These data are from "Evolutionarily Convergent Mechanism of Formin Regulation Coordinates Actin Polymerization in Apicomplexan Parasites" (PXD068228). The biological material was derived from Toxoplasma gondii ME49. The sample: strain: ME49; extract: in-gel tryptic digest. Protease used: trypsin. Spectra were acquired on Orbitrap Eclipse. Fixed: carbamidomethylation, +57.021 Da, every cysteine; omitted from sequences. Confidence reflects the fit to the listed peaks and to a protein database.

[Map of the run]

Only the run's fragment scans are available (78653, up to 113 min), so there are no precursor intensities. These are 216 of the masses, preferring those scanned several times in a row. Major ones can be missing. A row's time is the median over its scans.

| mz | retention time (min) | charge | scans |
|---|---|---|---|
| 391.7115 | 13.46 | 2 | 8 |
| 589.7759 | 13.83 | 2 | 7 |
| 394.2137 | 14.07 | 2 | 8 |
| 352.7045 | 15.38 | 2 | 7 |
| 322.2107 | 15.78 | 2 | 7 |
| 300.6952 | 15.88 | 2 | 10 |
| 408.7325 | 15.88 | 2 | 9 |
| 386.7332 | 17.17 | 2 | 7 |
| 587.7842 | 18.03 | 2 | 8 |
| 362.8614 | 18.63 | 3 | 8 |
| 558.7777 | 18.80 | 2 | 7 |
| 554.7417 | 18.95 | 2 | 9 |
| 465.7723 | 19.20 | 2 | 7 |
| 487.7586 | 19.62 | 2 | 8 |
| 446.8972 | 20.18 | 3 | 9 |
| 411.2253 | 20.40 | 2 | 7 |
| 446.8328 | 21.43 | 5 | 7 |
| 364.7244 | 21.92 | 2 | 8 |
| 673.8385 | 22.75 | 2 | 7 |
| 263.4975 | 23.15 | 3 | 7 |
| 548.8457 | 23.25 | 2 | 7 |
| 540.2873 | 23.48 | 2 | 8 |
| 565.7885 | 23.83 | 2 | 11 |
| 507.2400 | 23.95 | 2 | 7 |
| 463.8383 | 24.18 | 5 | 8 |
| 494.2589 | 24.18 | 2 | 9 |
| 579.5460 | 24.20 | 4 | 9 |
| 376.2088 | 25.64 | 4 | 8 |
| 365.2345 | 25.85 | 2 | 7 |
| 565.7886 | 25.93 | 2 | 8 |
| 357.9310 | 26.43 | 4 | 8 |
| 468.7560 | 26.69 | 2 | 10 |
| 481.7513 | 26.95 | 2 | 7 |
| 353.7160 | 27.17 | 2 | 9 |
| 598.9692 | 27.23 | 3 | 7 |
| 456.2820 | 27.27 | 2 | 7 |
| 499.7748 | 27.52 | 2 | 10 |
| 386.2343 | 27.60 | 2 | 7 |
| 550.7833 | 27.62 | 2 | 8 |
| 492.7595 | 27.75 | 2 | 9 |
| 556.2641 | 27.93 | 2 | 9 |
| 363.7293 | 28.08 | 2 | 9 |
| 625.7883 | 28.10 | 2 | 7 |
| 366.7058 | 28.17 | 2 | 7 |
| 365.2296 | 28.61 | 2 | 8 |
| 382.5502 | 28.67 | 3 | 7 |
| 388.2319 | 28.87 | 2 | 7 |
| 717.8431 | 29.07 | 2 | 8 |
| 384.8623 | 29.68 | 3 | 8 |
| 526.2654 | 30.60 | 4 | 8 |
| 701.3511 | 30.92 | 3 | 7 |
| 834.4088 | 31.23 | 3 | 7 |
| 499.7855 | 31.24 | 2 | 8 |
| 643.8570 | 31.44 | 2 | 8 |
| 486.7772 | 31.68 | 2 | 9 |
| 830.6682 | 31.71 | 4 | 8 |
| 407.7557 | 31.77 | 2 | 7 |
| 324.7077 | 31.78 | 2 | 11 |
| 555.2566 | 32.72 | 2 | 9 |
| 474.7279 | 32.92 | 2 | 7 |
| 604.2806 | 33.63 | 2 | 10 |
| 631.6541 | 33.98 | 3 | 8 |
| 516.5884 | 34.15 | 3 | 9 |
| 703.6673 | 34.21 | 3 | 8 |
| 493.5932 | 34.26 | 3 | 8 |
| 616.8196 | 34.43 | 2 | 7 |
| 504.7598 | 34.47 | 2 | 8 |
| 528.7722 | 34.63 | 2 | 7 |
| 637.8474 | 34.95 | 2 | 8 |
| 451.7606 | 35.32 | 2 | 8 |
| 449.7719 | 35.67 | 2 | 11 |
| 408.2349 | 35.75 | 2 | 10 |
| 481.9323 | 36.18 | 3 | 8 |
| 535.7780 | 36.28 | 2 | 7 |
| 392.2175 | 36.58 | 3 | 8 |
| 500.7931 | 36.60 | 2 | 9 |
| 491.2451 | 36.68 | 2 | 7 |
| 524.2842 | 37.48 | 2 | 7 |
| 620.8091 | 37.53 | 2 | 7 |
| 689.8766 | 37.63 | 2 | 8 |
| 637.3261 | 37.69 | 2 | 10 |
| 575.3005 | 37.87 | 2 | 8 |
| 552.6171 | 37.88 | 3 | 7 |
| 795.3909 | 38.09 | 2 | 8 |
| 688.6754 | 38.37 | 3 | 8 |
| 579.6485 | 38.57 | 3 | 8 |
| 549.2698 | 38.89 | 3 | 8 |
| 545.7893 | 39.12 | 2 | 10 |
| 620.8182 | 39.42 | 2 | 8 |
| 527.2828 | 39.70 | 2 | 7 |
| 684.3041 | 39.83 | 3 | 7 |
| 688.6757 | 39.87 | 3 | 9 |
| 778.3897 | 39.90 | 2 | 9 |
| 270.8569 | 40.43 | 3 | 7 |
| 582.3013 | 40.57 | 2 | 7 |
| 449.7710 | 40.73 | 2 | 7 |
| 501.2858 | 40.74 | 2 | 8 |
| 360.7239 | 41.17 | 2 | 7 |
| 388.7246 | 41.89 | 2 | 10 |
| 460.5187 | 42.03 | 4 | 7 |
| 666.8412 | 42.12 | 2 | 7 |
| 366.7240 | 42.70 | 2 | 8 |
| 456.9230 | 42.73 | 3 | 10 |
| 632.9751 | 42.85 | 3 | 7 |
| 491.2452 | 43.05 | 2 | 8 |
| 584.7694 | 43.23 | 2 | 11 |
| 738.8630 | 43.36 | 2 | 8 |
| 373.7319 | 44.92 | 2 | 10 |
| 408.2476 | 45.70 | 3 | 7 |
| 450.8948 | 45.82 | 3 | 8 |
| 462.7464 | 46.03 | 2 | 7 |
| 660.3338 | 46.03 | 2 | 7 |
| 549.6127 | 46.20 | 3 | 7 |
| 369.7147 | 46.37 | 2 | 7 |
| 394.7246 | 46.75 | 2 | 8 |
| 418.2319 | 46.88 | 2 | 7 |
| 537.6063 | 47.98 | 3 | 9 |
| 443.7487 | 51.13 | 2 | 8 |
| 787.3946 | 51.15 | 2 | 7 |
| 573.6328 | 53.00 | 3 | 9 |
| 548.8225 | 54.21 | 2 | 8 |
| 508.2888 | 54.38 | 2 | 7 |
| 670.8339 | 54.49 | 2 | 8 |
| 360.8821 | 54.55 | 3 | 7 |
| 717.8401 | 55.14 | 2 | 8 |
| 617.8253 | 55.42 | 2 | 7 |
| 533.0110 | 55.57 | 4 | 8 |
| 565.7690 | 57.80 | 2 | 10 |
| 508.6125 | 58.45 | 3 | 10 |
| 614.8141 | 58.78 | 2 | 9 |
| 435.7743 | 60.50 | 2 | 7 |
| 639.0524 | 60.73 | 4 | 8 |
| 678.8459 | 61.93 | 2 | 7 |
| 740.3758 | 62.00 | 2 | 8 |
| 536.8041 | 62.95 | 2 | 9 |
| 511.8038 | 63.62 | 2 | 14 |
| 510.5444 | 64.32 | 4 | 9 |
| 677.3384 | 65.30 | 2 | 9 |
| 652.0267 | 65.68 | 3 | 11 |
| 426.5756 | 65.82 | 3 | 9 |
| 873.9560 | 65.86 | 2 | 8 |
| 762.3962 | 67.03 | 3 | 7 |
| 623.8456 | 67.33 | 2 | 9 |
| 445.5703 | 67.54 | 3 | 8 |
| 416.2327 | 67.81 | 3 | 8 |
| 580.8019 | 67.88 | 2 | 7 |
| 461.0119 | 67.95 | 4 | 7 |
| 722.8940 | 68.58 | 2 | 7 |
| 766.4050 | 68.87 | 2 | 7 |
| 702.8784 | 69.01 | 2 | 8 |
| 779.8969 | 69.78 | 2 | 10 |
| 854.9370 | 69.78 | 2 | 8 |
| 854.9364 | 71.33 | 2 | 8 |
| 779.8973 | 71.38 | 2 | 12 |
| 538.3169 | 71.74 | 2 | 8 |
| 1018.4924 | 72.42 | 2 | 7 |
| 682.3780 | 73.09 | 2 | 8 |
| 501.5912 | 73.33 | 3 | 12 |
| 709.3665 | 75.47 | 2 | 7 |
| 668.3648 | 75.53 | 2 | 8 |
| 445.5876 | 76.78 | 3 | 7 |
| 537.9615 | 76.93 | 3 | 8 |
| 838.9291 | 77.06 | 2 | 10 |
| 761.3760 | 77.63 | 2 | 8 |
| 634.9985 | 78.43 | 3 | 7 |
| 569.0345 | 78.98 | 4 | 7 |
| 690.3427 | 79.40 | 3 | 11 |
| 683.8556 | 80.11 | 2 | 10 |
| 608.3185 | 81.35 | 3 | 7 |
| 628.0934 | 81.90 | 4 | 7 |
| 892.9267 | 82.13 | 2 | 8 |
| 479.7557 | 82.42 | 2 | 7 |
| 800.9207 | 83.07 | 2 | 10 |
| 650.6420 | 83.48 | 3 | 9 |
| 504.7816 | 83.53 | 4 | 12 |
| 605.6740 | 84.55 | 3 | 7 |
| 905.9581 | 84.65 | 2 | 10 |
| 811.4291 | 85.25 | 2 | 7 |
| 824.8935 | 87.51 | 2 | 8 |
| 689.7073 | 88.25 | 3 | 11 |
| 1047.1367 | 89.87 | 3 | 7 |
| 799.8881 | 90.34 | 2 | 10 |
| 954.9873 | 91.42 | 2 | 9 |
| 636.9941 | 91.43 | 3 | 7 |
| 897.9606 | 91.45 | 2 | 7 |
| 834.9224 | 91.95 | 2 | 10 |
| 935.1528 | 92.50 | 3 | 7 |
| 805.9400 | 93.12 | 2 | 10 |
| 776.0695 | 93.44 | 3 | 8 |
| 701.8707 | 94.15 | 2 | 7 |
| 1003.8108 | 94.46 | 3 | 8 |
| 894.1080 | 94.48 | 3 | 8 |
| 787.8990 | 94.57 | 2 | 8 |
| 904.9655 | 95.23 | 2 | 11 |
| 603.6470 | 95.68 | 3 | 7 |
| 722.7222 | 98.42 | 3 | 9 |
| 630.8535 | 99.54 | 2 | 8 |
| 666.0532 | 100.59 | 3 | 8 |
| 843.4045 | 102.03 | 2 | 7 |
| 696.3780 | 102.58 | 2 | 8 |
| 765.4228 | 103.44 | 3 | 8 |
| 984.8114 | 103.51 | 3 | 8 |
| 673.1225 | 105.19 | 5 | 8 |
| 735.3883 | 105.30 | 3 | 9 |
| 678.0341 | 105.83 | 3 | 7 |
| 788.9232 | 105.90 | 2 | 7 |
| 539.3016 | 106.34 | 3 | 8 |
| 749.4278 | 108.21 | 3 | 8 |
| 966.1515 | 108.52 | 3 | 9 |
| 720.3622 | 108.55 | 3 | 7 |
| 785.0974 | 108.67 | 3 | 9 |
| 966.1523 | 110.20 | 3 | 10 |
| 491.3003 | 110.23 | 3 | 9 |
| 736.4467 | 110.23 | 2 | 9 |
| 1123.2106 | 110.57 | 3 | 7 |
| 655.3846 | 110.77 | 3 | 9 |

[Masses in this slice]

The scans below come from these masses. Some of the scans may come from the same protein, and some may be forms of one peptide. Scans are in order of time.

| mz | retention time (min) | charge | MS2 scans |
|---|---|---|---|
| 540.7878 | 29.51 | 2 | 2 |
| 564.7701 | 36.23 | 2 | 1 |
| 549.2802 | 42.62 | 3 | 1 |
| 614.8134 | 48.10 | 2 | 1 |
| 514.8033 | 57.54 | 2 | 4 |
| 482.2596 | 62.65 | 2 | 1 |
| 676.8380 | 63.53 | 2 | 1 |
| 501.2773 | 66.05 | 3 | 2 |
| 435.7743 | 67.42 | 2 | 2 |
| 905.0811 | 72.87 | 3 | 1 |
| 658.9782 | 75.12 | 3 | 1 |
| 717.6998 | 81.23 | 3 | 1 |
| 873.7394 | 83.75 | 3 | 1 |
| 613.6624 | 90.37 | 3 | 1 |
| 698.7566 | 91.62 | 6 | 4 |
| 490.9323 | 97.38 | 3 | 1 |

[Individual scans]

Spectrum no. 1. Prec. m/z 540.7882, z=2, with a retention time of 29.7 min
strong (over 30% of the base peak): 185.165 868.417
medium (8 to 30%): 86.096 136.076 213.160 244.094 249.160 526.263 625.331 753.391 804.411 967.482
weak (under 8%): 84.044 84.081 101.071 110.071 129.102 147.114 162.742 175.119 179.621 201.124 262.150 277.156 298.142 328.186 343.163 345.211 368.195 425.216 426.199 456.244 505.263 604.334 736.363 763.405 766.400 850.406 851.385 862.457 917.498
Fragment matches: 868.417 (y7), 185.165 (a2), 86.096 (imm(L/I)), 526.263 (y4), 625.331 (y5), 753.391 (y6), 213.160 (b2), 967.482 (y8), 136.076 (imm(Y)), 244.094 (int. DQ), 736.363 (y6-NH3), 425.216 (y3), 851.385 (y7-NH3), 175.119 (y1), 328.186 (b3), 343.163 (int. VDQ), 850.406 (y7-H2O), 368.195 (y6-H2O^2+), 201.124 (int. VT), 456.244 (b4), 262.150 (y2), 101.071 (imm(Q)), 426.199 (y7-NH3^2+), 84.044 (imm(Q-NH3))
Plausible peptides:
* LVDQVTYSR (prob. 99%)

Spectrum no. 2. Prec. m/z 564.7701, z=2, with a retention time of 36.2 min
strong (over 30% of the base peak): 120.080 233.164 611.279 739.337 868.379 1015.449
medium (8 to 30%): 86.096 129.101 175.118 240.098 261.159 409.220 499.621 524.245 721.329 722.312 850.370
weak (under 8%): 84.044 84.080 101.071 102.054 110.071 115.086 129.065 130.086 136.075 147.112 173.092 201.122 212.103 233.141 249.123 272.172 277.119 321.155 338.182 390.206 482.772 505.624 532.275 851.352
Fragment matches: 868.379 (y7), 233.164 (a2), 120.080 (imm(F)), 739.337 (y6), 611.279 (y5), 1015.449 (y8), 86.096 (imm(L/I)), 409.220 (y3), 261.159 (b2), 850.370 (y7-H2O), 175.118 (y1), 722.312 (y6-NH3), 524.245 (y4), 721.329 (y6-H2O), 136.075 (imm(Y)), 249.123 (int. FE-CO), 277.119 (int. FE), 851.352 (y7-NH3), 338.182 (y2), 84.044 (imm(E-H2O)), 321.155 (y2-NH3), 102.054 (imm(E)), 390.206 (b3), 101.071 (imm(Q))
Plausible peptides:
* LFEQSDAYR (prob. 99%)

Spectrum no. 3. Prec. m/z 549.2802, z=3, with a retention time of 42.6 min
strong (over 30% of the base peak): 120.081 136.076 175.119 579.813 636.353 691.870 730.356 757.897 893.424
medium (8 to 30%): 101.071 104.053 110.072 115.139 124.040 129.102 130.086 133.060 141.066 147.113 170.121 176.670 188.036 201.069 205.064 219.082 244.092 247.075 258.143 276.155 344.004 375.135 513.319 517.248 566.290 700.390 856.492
Fragment matches: 757.897 (y13^2+), 636.353 (y11^2+), 579.813 (y10^2+), 691.870 (y12-NH3^2+), 104.053 (imm(M)), 129.102 (y1-H2O), 700.390 (y12^2+), 130.086 (y1-NH3), 244.092 (int. DQ), 147.113 (y1), 375.135 (b3), 276.155 (y2), 247.075 (b2), 101.071 (imm(Q)), 258.143 (y2-H2O), 219.082 (a2)
Plausible peptides:
* MDQLSLNRPSVEEK (prob. 90%)

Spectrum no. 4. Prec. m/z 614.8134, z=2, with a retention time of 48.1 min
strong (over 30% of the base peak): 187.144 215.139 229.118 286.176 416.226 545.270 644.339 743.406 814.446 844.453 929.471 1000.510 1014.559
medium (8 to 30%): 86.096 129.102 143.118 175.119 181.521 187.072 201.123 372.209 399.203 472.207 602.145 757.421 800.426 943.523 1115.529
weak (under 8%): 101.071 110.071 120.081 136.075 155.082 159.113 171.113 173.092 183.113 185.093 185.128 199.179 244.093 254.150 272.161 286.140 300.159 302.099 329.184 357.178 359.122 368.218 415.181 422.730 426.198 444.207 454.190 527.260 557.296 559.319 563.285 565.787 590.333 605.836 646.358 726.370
Fragment matches: 644.339 (y6), 416.226 (y4), 814.446 (y8), 229.118 (b2), 545.270 (y5), 929.471 (y9), 1000.510 (y10), 86.096 (imm(L/I)), 1115.529 (y11), 201.123 (a2), 757.421 (y7), 175.119 (y1), 143.118 (int. GL-CO), 472.207 (b5), 399.203 (y4-NH3), 187.072 (int. DA), 286.140 (int. DGL), 171.113 (int. GL), 415.181 (b4), 527.260 (y5-H2O), 272.161 (a3), 357.178 (int. ADGL), 444.207 (a5), 359.122 (int. DADG), 454.190 (b5-H2O), 244.093 (int. ADG), 302.099 (int. DAD), 300.159 (b3), 155.082 (int. PG)
Plausible peptides:
* LDADGLVEPGSR (prob. 99%)
Likely co-fragmented peptide: TLAVTPSPSLSR (2+), giving 215.139 (b2), 286.176 (b3), 559.319 (y5), 646.358 (y6), 743.406 (y7), 844.453 (y8), 943.523 (y9), 1014.559 (y10)

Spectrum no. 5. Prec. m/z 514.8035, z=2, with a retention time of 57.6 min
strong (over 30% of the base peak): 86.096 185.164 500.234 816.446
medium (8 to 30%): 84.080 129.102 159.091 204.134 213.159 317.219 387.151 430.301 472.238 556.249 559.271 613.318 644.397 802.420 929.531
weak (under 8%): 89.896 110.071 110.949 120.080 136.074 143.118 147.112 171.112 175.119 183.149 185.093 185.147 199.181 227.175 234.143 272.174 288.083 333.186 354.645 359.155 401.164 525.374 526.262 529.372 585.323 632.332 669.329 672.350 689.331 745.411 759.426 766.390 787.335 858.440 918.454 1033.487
Fragment matches: 816.446 (y8), 185.164 (a2), 86.096 (imm(L/I)), 500.234 (b5), 317.219 (y3), 929.531 (y9), 213.159 (b2), 387.151 (int. GDDV), 129.102 (y1-H2O), 204.134 (y2), 84.080 (imm(K-NH3)), 430.301 (y4), 472.238 (a5), 644.397 (y6), 529.372 (y5), 288.083 (int. GDD), 401.164 (int. LGDD), 143.118 (int. LG-CO), 199.181 (int. II-CO), 147.112 (y1), 171.112 (int. LG), 759.426 (y7), 227.175 (int. II)
Plausible peptides:
* VLGDDVIIGK (prob. 99%)

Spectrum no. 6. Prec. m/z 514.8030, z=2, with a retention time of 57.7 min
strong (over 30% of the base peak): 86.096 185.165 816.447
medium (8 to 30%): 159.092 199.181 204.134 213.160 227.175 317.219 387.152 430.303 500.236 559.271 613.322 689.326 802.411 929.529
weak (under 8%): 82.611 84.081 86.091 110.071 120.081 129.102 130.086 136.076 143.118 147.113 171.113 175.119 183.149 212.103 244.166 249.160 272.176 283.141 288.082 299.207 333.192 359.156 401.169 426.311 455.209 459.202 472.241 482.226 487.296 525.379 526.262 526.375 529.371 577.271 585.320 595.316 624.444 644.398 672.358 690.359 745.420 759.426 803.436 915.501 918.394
The same precursor as scan 5 and at about the same time. Recurring here: scan 5's y2, y3, y4, y5, y6, y7, y8 and y9.
Fragment matches: 816.447 (y8), 185.165 (a2), 86.096 (imm(L/I)), 929.529 (y9), 500.236 (b5), 317.219 (y3), 387.152 (int. GDDV), 213.160 (b2), 199.181 (int. II-CO), 204.134 (y2), 430.303 (y4), 227.175 (int. II), 759.426 (y7), 84.081 (imm(K-NH3)), 129.102 (y1-H2O), 472.241 (a5), 644.398 (y6), 147.113 (y1), 529.371 (y5), 143.118 (int. LG-CO), 288.082 (int. GDD), 171.113 (int. LG), 401.169 (int. LGDD), 482.226 (b5-H2O), 130.086 (y1-NH3), 299.207 (y3-H2O)
Plausible peptides:
* VLGDDVIIGK (prob. 99%)

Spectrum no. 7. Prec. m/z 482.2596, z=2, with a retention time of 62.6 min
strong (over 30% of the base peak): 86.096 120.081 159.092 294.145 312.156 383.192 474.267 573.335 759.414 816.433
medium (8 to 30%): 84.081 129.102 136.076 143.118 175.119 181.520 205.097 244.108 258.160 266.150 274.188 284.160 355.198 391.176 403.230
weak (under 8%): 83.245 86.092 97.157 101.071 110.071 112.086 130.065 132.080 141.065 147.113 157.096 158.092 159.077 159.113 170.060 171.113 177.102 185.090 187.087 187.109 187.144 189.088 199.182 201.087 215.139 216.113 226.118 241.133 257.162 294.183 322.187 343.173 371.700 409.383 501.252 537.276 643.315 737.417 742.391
Fragment matches: 159.092 (imm(W)), 573.335 (y5), 120.081 (imm(F)), 474.267 (y4), 816.433 (y7), 759.414 (y6), 274.188 (y2), 175.119 (y1), 391.176 (b3), 244.108 (int. GW), 143.118 (int. VA-CO), 205.097 (b2), 403.230 (y3), 177.102 (a2), 371.700 (y6-NH3^2+), 187.087 (b2-H2O), 742.391 (y6-NH3), 171.113 (int. VA), 257.162 (y2-NH3), 158.092 (y1-NH3), 216.113 (int. GW-CO), 201.087 (int. AE), 343.173 (int. GWV), 112.086 (imm(R-NH3))
Plausible peptides:
* FGWVAEVR (prob. 90%)

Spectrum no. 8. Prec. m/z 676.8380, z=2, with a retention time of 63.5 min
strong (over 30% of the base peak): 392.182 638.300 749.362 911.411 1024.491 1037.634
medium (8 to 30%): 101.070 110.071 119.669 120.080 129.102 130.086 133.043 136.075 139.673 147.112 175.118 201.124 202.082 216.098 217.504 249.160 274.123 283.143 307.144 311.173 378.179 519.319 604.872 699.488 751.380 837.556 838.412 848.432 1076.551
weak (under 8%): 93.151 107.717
Fragment matches: 638.300 (y5), 911.411 (y7), 1024.491 (y8), 136.075 (imm(Y)), 751.380 (y6), 101.070 (imm(Q)), 307.144 (y2), 147.112 (y1), 378.179 (y3), 201.124 (b2), 311.173 (b3-H2O), 216.098 (int. SQ), 129.102 (y1-H2O), 274.123 (int. IC), 130.086 (y1-NH3), 133.043 (imm(C(cam)))
Plausible peptides:
* ISQICIPYACK (prob. 99%)

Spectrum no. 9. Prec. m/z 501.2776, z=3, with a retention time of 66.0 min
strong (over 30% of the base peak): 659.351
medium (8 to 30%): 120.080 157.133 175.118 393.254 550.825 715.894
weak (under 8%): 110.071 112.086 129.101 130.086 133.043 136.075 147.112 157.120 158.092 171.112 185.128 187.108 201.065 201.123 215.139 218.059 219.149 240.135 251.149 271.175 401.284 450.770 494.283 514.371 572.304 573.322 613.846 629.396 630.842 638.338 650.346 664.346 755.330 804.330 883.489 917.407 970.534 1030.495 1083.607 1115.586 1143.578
Fragment matches: 659.351 (y11^2+), 157.133 (a2), 175.118 (y1), 715.894 (y12^2+), 393.254 (y6^2+), 550.825 (y9^2+), 630.842 (y10^2+), 494.283 (y8^2+), 514.371 (y4), 185.128 (b2), 970.534 (y8-NH3), 218.059 (int. GC), 650.346 (y11-H2O^2+), 401.284 (y3), 629.396 (y5), 1083.607 (y9-NH3), 158.092 (y1-NH3), 271.175 (y2-NH3), 133.043 (imm(C(cam))), 450.770 (y7^2+), 883.489 (y7-NH3), 201.123 (int. IS), 664.346 (b12^2+), 171.112 (int. LG), 112.086 (imm(R-NH3))
Plausible peptides:
* ALGCISDRDILLR (prob. 99%)

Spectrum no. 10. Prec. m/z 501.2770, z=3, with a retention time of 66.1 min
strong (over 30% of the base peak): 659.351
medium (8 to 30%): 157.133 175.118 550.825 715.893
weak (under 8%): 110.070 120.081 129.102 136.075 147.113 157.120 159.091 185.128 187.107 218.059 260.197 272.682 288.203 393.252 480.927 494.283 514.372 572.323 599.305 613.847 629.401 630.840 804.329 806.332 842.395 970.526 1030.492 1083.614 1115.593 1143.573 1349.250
The same precursor as scan 9 and at about the same time. Shared peaks include scan 9's y4, y5, y6^2+, y8^2+, y9^2+, y10^2+, y11^2+ and y12^2+.
Fragment matches: 659.351 (y11^2+), 157.133 (a2), 715.893 (y12^2+), 175.118 (y1), 550.825 (y9^2+), 393.252 (y6^2+), 630.840 (y10^2+), 494.283 (y8^2+), 970.526 (y8-NH3), 185.128 (b2), 514.372 (y4), 218.059 (int. GC), 599.305 (b11-NH3^2+), 1083.614 (y9-NH3), 629.401 (y5), 288.203 (y2)
Plausible peptides:
* ALGCISDRDILLR (prob. 99%)

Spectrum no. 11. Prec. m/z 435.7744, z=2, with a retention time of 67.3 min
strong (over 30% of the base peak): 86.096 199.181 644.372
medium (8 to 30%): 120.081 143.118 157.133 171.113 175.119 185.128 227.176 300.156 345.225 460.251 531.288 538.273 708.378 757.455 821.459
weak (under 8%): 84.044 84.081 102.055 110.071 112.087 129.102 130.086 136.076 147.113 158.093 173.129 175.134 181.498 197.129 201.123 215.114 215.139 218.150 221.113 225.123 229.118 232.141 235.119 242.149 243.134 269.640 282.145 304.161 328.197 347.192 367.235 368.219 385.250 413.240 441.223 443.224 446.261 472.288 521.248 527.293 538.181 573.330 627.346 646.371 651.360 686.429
Fragment matches: 86.096 (imm(L/I)), 644.372 (y6), 199.181 (a2), 345.225 (y3), 531.288 (y5), 143.118 (int. LG-CO), 227.176 (b2), 175.119 (y1), 300.156 (int. LAD), 460.251 (y4), 171.113 (int. LG), 757.455 (y7), 328.197 (y3-NH3), 158.093 (y1-NH3), 215.114 (y2-NH3), 232.141 (y2), 201.123 (int. DL-CO), 112.087 (imm(R-NH3)), 413.240 (int. LLAD), 627.346 (y6-NH3), 229.118 (int. DL), 443.224 (y4-NH3)
Plausible peptides:
* LLLADLGR (prob. 99%)
Likely co-fragmented peptide: ALGLELGLPHER (3+), giving 185.128 (b2), 242.149 (b3), 304.161 (y2), 441.223 (y3), 538.273 (y4), 651.360 (y5), 708.378 (y6), 821.459 (y7)

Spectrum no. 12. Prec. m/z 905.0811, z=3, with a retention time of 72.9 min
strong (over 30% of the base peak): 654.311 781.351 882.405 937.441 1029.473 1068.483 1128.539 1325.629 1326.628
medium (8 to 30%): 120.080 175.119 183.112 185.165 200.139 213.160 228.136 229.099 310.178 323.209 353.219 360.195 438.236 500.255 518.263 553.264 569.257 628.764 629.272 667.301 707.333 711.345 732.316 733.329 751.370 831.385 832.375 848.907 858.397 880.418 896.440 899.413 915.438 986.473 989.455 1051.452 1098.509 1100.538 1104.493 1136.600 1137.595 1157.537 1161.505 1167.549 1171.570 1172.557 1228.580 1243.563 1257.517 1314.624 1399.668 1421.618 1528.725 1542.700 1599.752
Fragment matches: 1326.628 (y14 isotope), 1325.629 (y14), 654.311 (y6), 915.438 (y9), 200.139 (a2), 120.080 (imm(F)), 711.345 (y7), 628.764 (b12-H2O^2+), 899.413 (b18^2+), 1157.537 (y12), 1228.580 (y13), 1257.517 (b12-NH3), 175.119 (y1), 986.473 (y10), 228.136 (b2)
Plausible peptides:
* QVSEETGSGFHDLPAGNAGFGSAFSSR picked at isotope +1 (prob. 90%)

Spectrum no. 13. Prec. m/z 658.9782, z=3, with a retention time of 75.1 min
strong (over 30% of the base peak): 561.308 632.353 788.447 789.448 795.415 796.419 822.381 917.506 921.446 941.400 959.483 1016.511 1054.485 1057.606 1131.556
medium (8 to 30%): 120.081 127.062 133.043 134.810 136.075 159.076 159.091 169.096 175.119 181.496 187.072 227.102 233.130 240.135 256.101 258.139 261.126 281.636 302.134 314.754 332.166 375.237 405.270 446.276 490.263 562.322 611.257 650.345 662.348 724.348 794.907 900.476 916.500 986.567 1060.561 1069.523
Fragment matches: 822.381 (y7), 941.400 (b8), 921.446 (y8), 1054.485 (b9), 662.348 (y6), 175.119 (y1), 375.237 (y3), 611.257 (b5), 724.348 (b6), 490.263 (y4), 133.043 (imm(C(cam)))
Plausible peptides:
* VHVCDICGLVCTADLSR (prob. 99%)

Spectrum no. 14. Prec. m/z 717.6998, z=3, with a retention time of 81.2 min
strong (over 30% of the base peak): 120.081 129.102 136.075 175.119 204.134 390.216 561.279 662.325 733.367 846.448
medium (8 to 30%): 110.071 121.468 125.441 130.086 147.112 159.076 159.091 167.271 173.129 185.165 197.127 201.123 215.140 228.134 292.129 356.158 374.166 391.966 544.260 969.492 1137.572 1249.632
Fragment matches: 733.367 (y7), 136.075 (imm(Y)), 846.448 (y8), 129.102 (y1-H2O), 662.325 (y6), 561.279 (y5), 204.134 (y2), 390.216 (y3), 292.129 (int. QY), 1137.572 (y10), 197.127 (int. IT-H2O), 356.158 (b4-H2O), 374.166 (b4), 147.112 (y1), 544.260 (y5-NH3), 159.091 (imm(W)), 215.140 (int. IT), 159.076 (b2), 130.086 (y1-NH3)
Plausible peptides:
* SASQITQGLQYQIATGNWGK (prob. 99%)

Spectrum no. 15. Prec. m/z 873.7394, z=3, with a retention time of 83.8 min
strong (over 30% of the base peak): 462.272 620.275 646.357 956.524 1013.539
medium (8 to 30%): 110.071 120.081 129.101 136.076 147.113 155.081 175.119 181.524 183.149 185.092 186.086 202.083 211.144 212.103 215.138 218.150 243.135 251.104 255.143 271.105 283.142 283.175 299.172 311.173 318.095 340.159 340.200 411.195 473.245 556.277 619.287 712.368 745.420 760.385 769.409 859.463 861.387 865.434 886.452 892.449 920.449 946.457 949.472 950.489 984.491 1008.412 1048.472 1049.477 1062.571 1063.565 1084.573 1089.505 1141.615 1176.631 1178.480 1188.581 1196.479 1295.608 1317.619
Fragment matches: 646.357 (y6), 956.524 (y10), 1013.539 (y11), 462.272 (y4), 712.368 (y17^2+), 212.103 (int. PGG), 147.113 (y1), 1141.615 (y13), 859.463 (y9), 120.081 (imm(F)), 129.101 (y1-H2O), 1196.479 (b11), 745.420 (y7), 311.173 (int. PGGV), 283.142 (int. PGGA), 1084.573 (y12), 1178.480 (b11-H2O), 186.086 (int. GGA), 340.159 (int. PGGAG), 218.150 (y2), 411.195 (int. PGGAGA)
Plausible peptides:
* TSPLFDDDTGM(+15.99)PGGAGAGPGGVPSPFAK (prob. 90%)

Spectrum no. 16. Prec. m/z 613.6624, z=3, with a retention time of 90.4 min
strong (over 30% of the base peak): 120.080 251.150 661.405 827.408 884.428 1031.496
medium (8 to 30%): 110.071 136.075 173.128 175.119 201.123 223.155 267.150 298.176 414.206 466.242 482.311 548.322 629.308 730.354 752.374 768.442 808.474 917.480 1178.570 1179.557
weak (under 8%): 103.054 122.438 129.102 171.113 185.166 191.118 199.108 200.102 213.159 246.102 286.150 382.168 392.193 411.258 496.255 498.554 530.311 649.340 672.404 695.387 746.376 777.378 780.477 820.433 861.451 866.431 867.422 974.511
Fragment matches: 120.080 (imm(F)), 884.428 (y7), 661.405 (b6), 827.408 (y6), 251.150 (b2), 1031.496 (y8), 414.206 (y6^2+), 548.322 (b5), 629.308 (y4), 808.474 (b7), 173.128 (int. SL-CO), 730.354 (y5), 136.075 (imm(Y)), 175.119 (y1), 201.123 (int. SL), 223.155 (a2), 1178.570 (y9), 466.242 (y3), 110.071 (imm(H)), 298.176 (int. LPS), 171.113 (int. PT-CO), 530.311 (b5-H2O), 780.477 (a7), 286.150 (y2-NH3), 199.108 (int. PT)
Plausible peptides:
* HLPSLIFFGPTYYQR (prob. 90%)

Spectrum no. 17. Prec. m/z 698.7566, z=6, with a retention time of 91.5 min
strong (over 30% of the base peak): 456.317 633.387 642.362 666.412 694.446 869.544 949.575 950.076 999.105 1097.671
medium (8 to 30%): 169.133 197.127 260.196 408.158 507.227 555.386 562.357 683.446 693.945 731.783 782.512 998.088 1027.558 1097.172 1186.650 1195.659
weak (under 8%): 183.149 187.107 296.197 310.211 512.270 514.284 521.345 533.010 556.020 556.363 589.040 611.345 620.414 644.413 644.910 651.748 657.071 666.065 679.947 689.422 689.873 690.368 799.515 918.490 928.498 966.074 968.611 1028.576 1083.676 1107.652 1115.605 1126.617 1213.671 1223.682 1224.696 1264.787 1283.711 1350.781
Fragment matches: nothing assigned
Plausible peptides: not identified

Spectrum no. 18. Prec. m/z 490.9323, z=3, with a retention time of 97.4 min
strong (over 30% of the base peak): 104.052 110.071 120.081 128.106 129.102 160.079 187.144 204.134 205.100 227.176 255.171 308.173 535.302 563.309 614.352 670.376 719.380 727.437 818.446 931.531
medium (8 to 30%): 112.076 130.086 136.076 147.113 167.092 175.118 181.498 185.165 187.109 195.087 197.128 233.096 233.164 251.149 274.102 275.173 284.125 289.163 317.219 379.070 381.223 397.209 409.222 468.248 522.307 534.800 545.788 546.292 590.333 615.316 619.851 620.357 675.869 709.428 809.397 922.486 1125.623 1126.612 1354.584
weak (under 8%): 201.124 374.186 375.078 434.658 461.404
Fragment matches: 204.134 (y2), 104.052 (imm(M)), 818.446 (y7), 931.531 (y8), 205.100 (a2), 563.309 (y10^2+), 719.380 (y6), 110.071 (imm(H)), 308.173 (int. IGH), 535.302 (y9^2+ isotope), 129.102 (y1-H2O), 670.376 (y12^2+), 620.357 (y11^2+ isotope), 534.800 (y9^2+), 147.113 (y1), 317.219 (y3), 619.851 (y11^2+), 130.086 (y1-NH3), 233.096 (b2), 590.333 (y5), 409.222 (int. TIGH), 187.109 (y2-NH3)
Plausible peptides:
* MTIGHLVECLLGK (prob. 99%)

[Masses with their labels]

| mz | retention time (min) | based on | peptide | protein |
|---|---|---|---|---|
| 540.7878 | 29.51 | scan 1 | LVDQVTYSR | DNA-directed RNA polymerase subunit beta (A0A125YPG6) |
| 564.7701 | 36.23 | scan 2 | LFEQSDAYR | DNA-directed RNA polymerase subunit beta (A0A125YPG6) |
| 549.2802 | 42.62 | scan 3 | MDQLSLNRPSVEEK | DNA-directed RNA polymerase subunit beta (A0A125YPG6) |
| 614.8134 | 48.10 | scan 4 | LDADGLVEPGSR | DNA-directed RNA polymerase subunit beta (A0A125YPG6) |
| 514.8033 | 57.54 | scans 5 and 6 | VLGDDVIIGK | DNA-directed RNA polymerase subunit beta (A0A125YPG6) |
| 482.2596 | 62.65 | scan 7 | FGWVAEVR | DNA-directed RNA polymerase subunit beta (A0A125YPG6) |
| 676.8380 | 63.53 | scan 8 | ISQICIPYACK | DNA-directed RNA polymerase subunit beta (A0A125YPG6) |
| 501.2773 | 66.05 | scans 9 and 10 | ALGCISDRDILLR | DNA-directed RNA polymerase subunit beta (A0A125YPG6) |
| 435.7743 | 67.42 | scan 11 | LLLADLGR | DNA-directed RNA polymerase subunit beta (A0A125YPG6) |
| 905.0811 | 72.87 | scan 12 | QVSEETGSGFHDLPAGNAGFGSAFSSR picked at isotope +1 | DNA-directed RNA polymerase subunit beta (A0A125YPG6) |
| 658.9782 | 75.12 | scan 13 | VHVCDICGLVCTADLSR | DNA-directed RNA polymerase subunit beta (A0A125YPG6) |
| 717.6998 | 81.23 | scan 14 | SASQITQGLQYQIATGNWGK | DNA-directed RNA polymerase subunit beta (A0A125YPG6) |
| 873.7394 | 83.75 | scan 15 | TSPLFDDDTGM(+15.99)PGGAGAGPGGVPSPFAK | DNA-directed RNA polymerase subunit beta (A0A125YPG6) |
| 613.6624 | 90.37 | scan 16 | HLPSLIFFGPTYYQR | DNA-directed RNA polymerase subunit beta (A0A125YPG6) |
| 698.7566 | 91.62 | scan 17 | not assigned | - |
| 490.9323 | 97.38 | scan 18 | MTIGHLVECLLGK | DNA-directed RNA polymerase subunit beta (A0A125YPG6) |

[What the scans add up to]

- Scans 1, 2, 3, 4, 5, 6, 7, 8, 9, 10, 11, 12, 13, 14, 15, 16 and 18: 15 peptides of DNA-directed RNA polymerase subunit beta (TGME49_258210, A0A125YPG6). These scans cover residues 26-52, 154-167, 210-218, 288-295, 348-360, 445-452, 510-529, 922-971, 1060-1072, 1119-1133, 1190-1215 and 1229-1239 of its 1259 residues.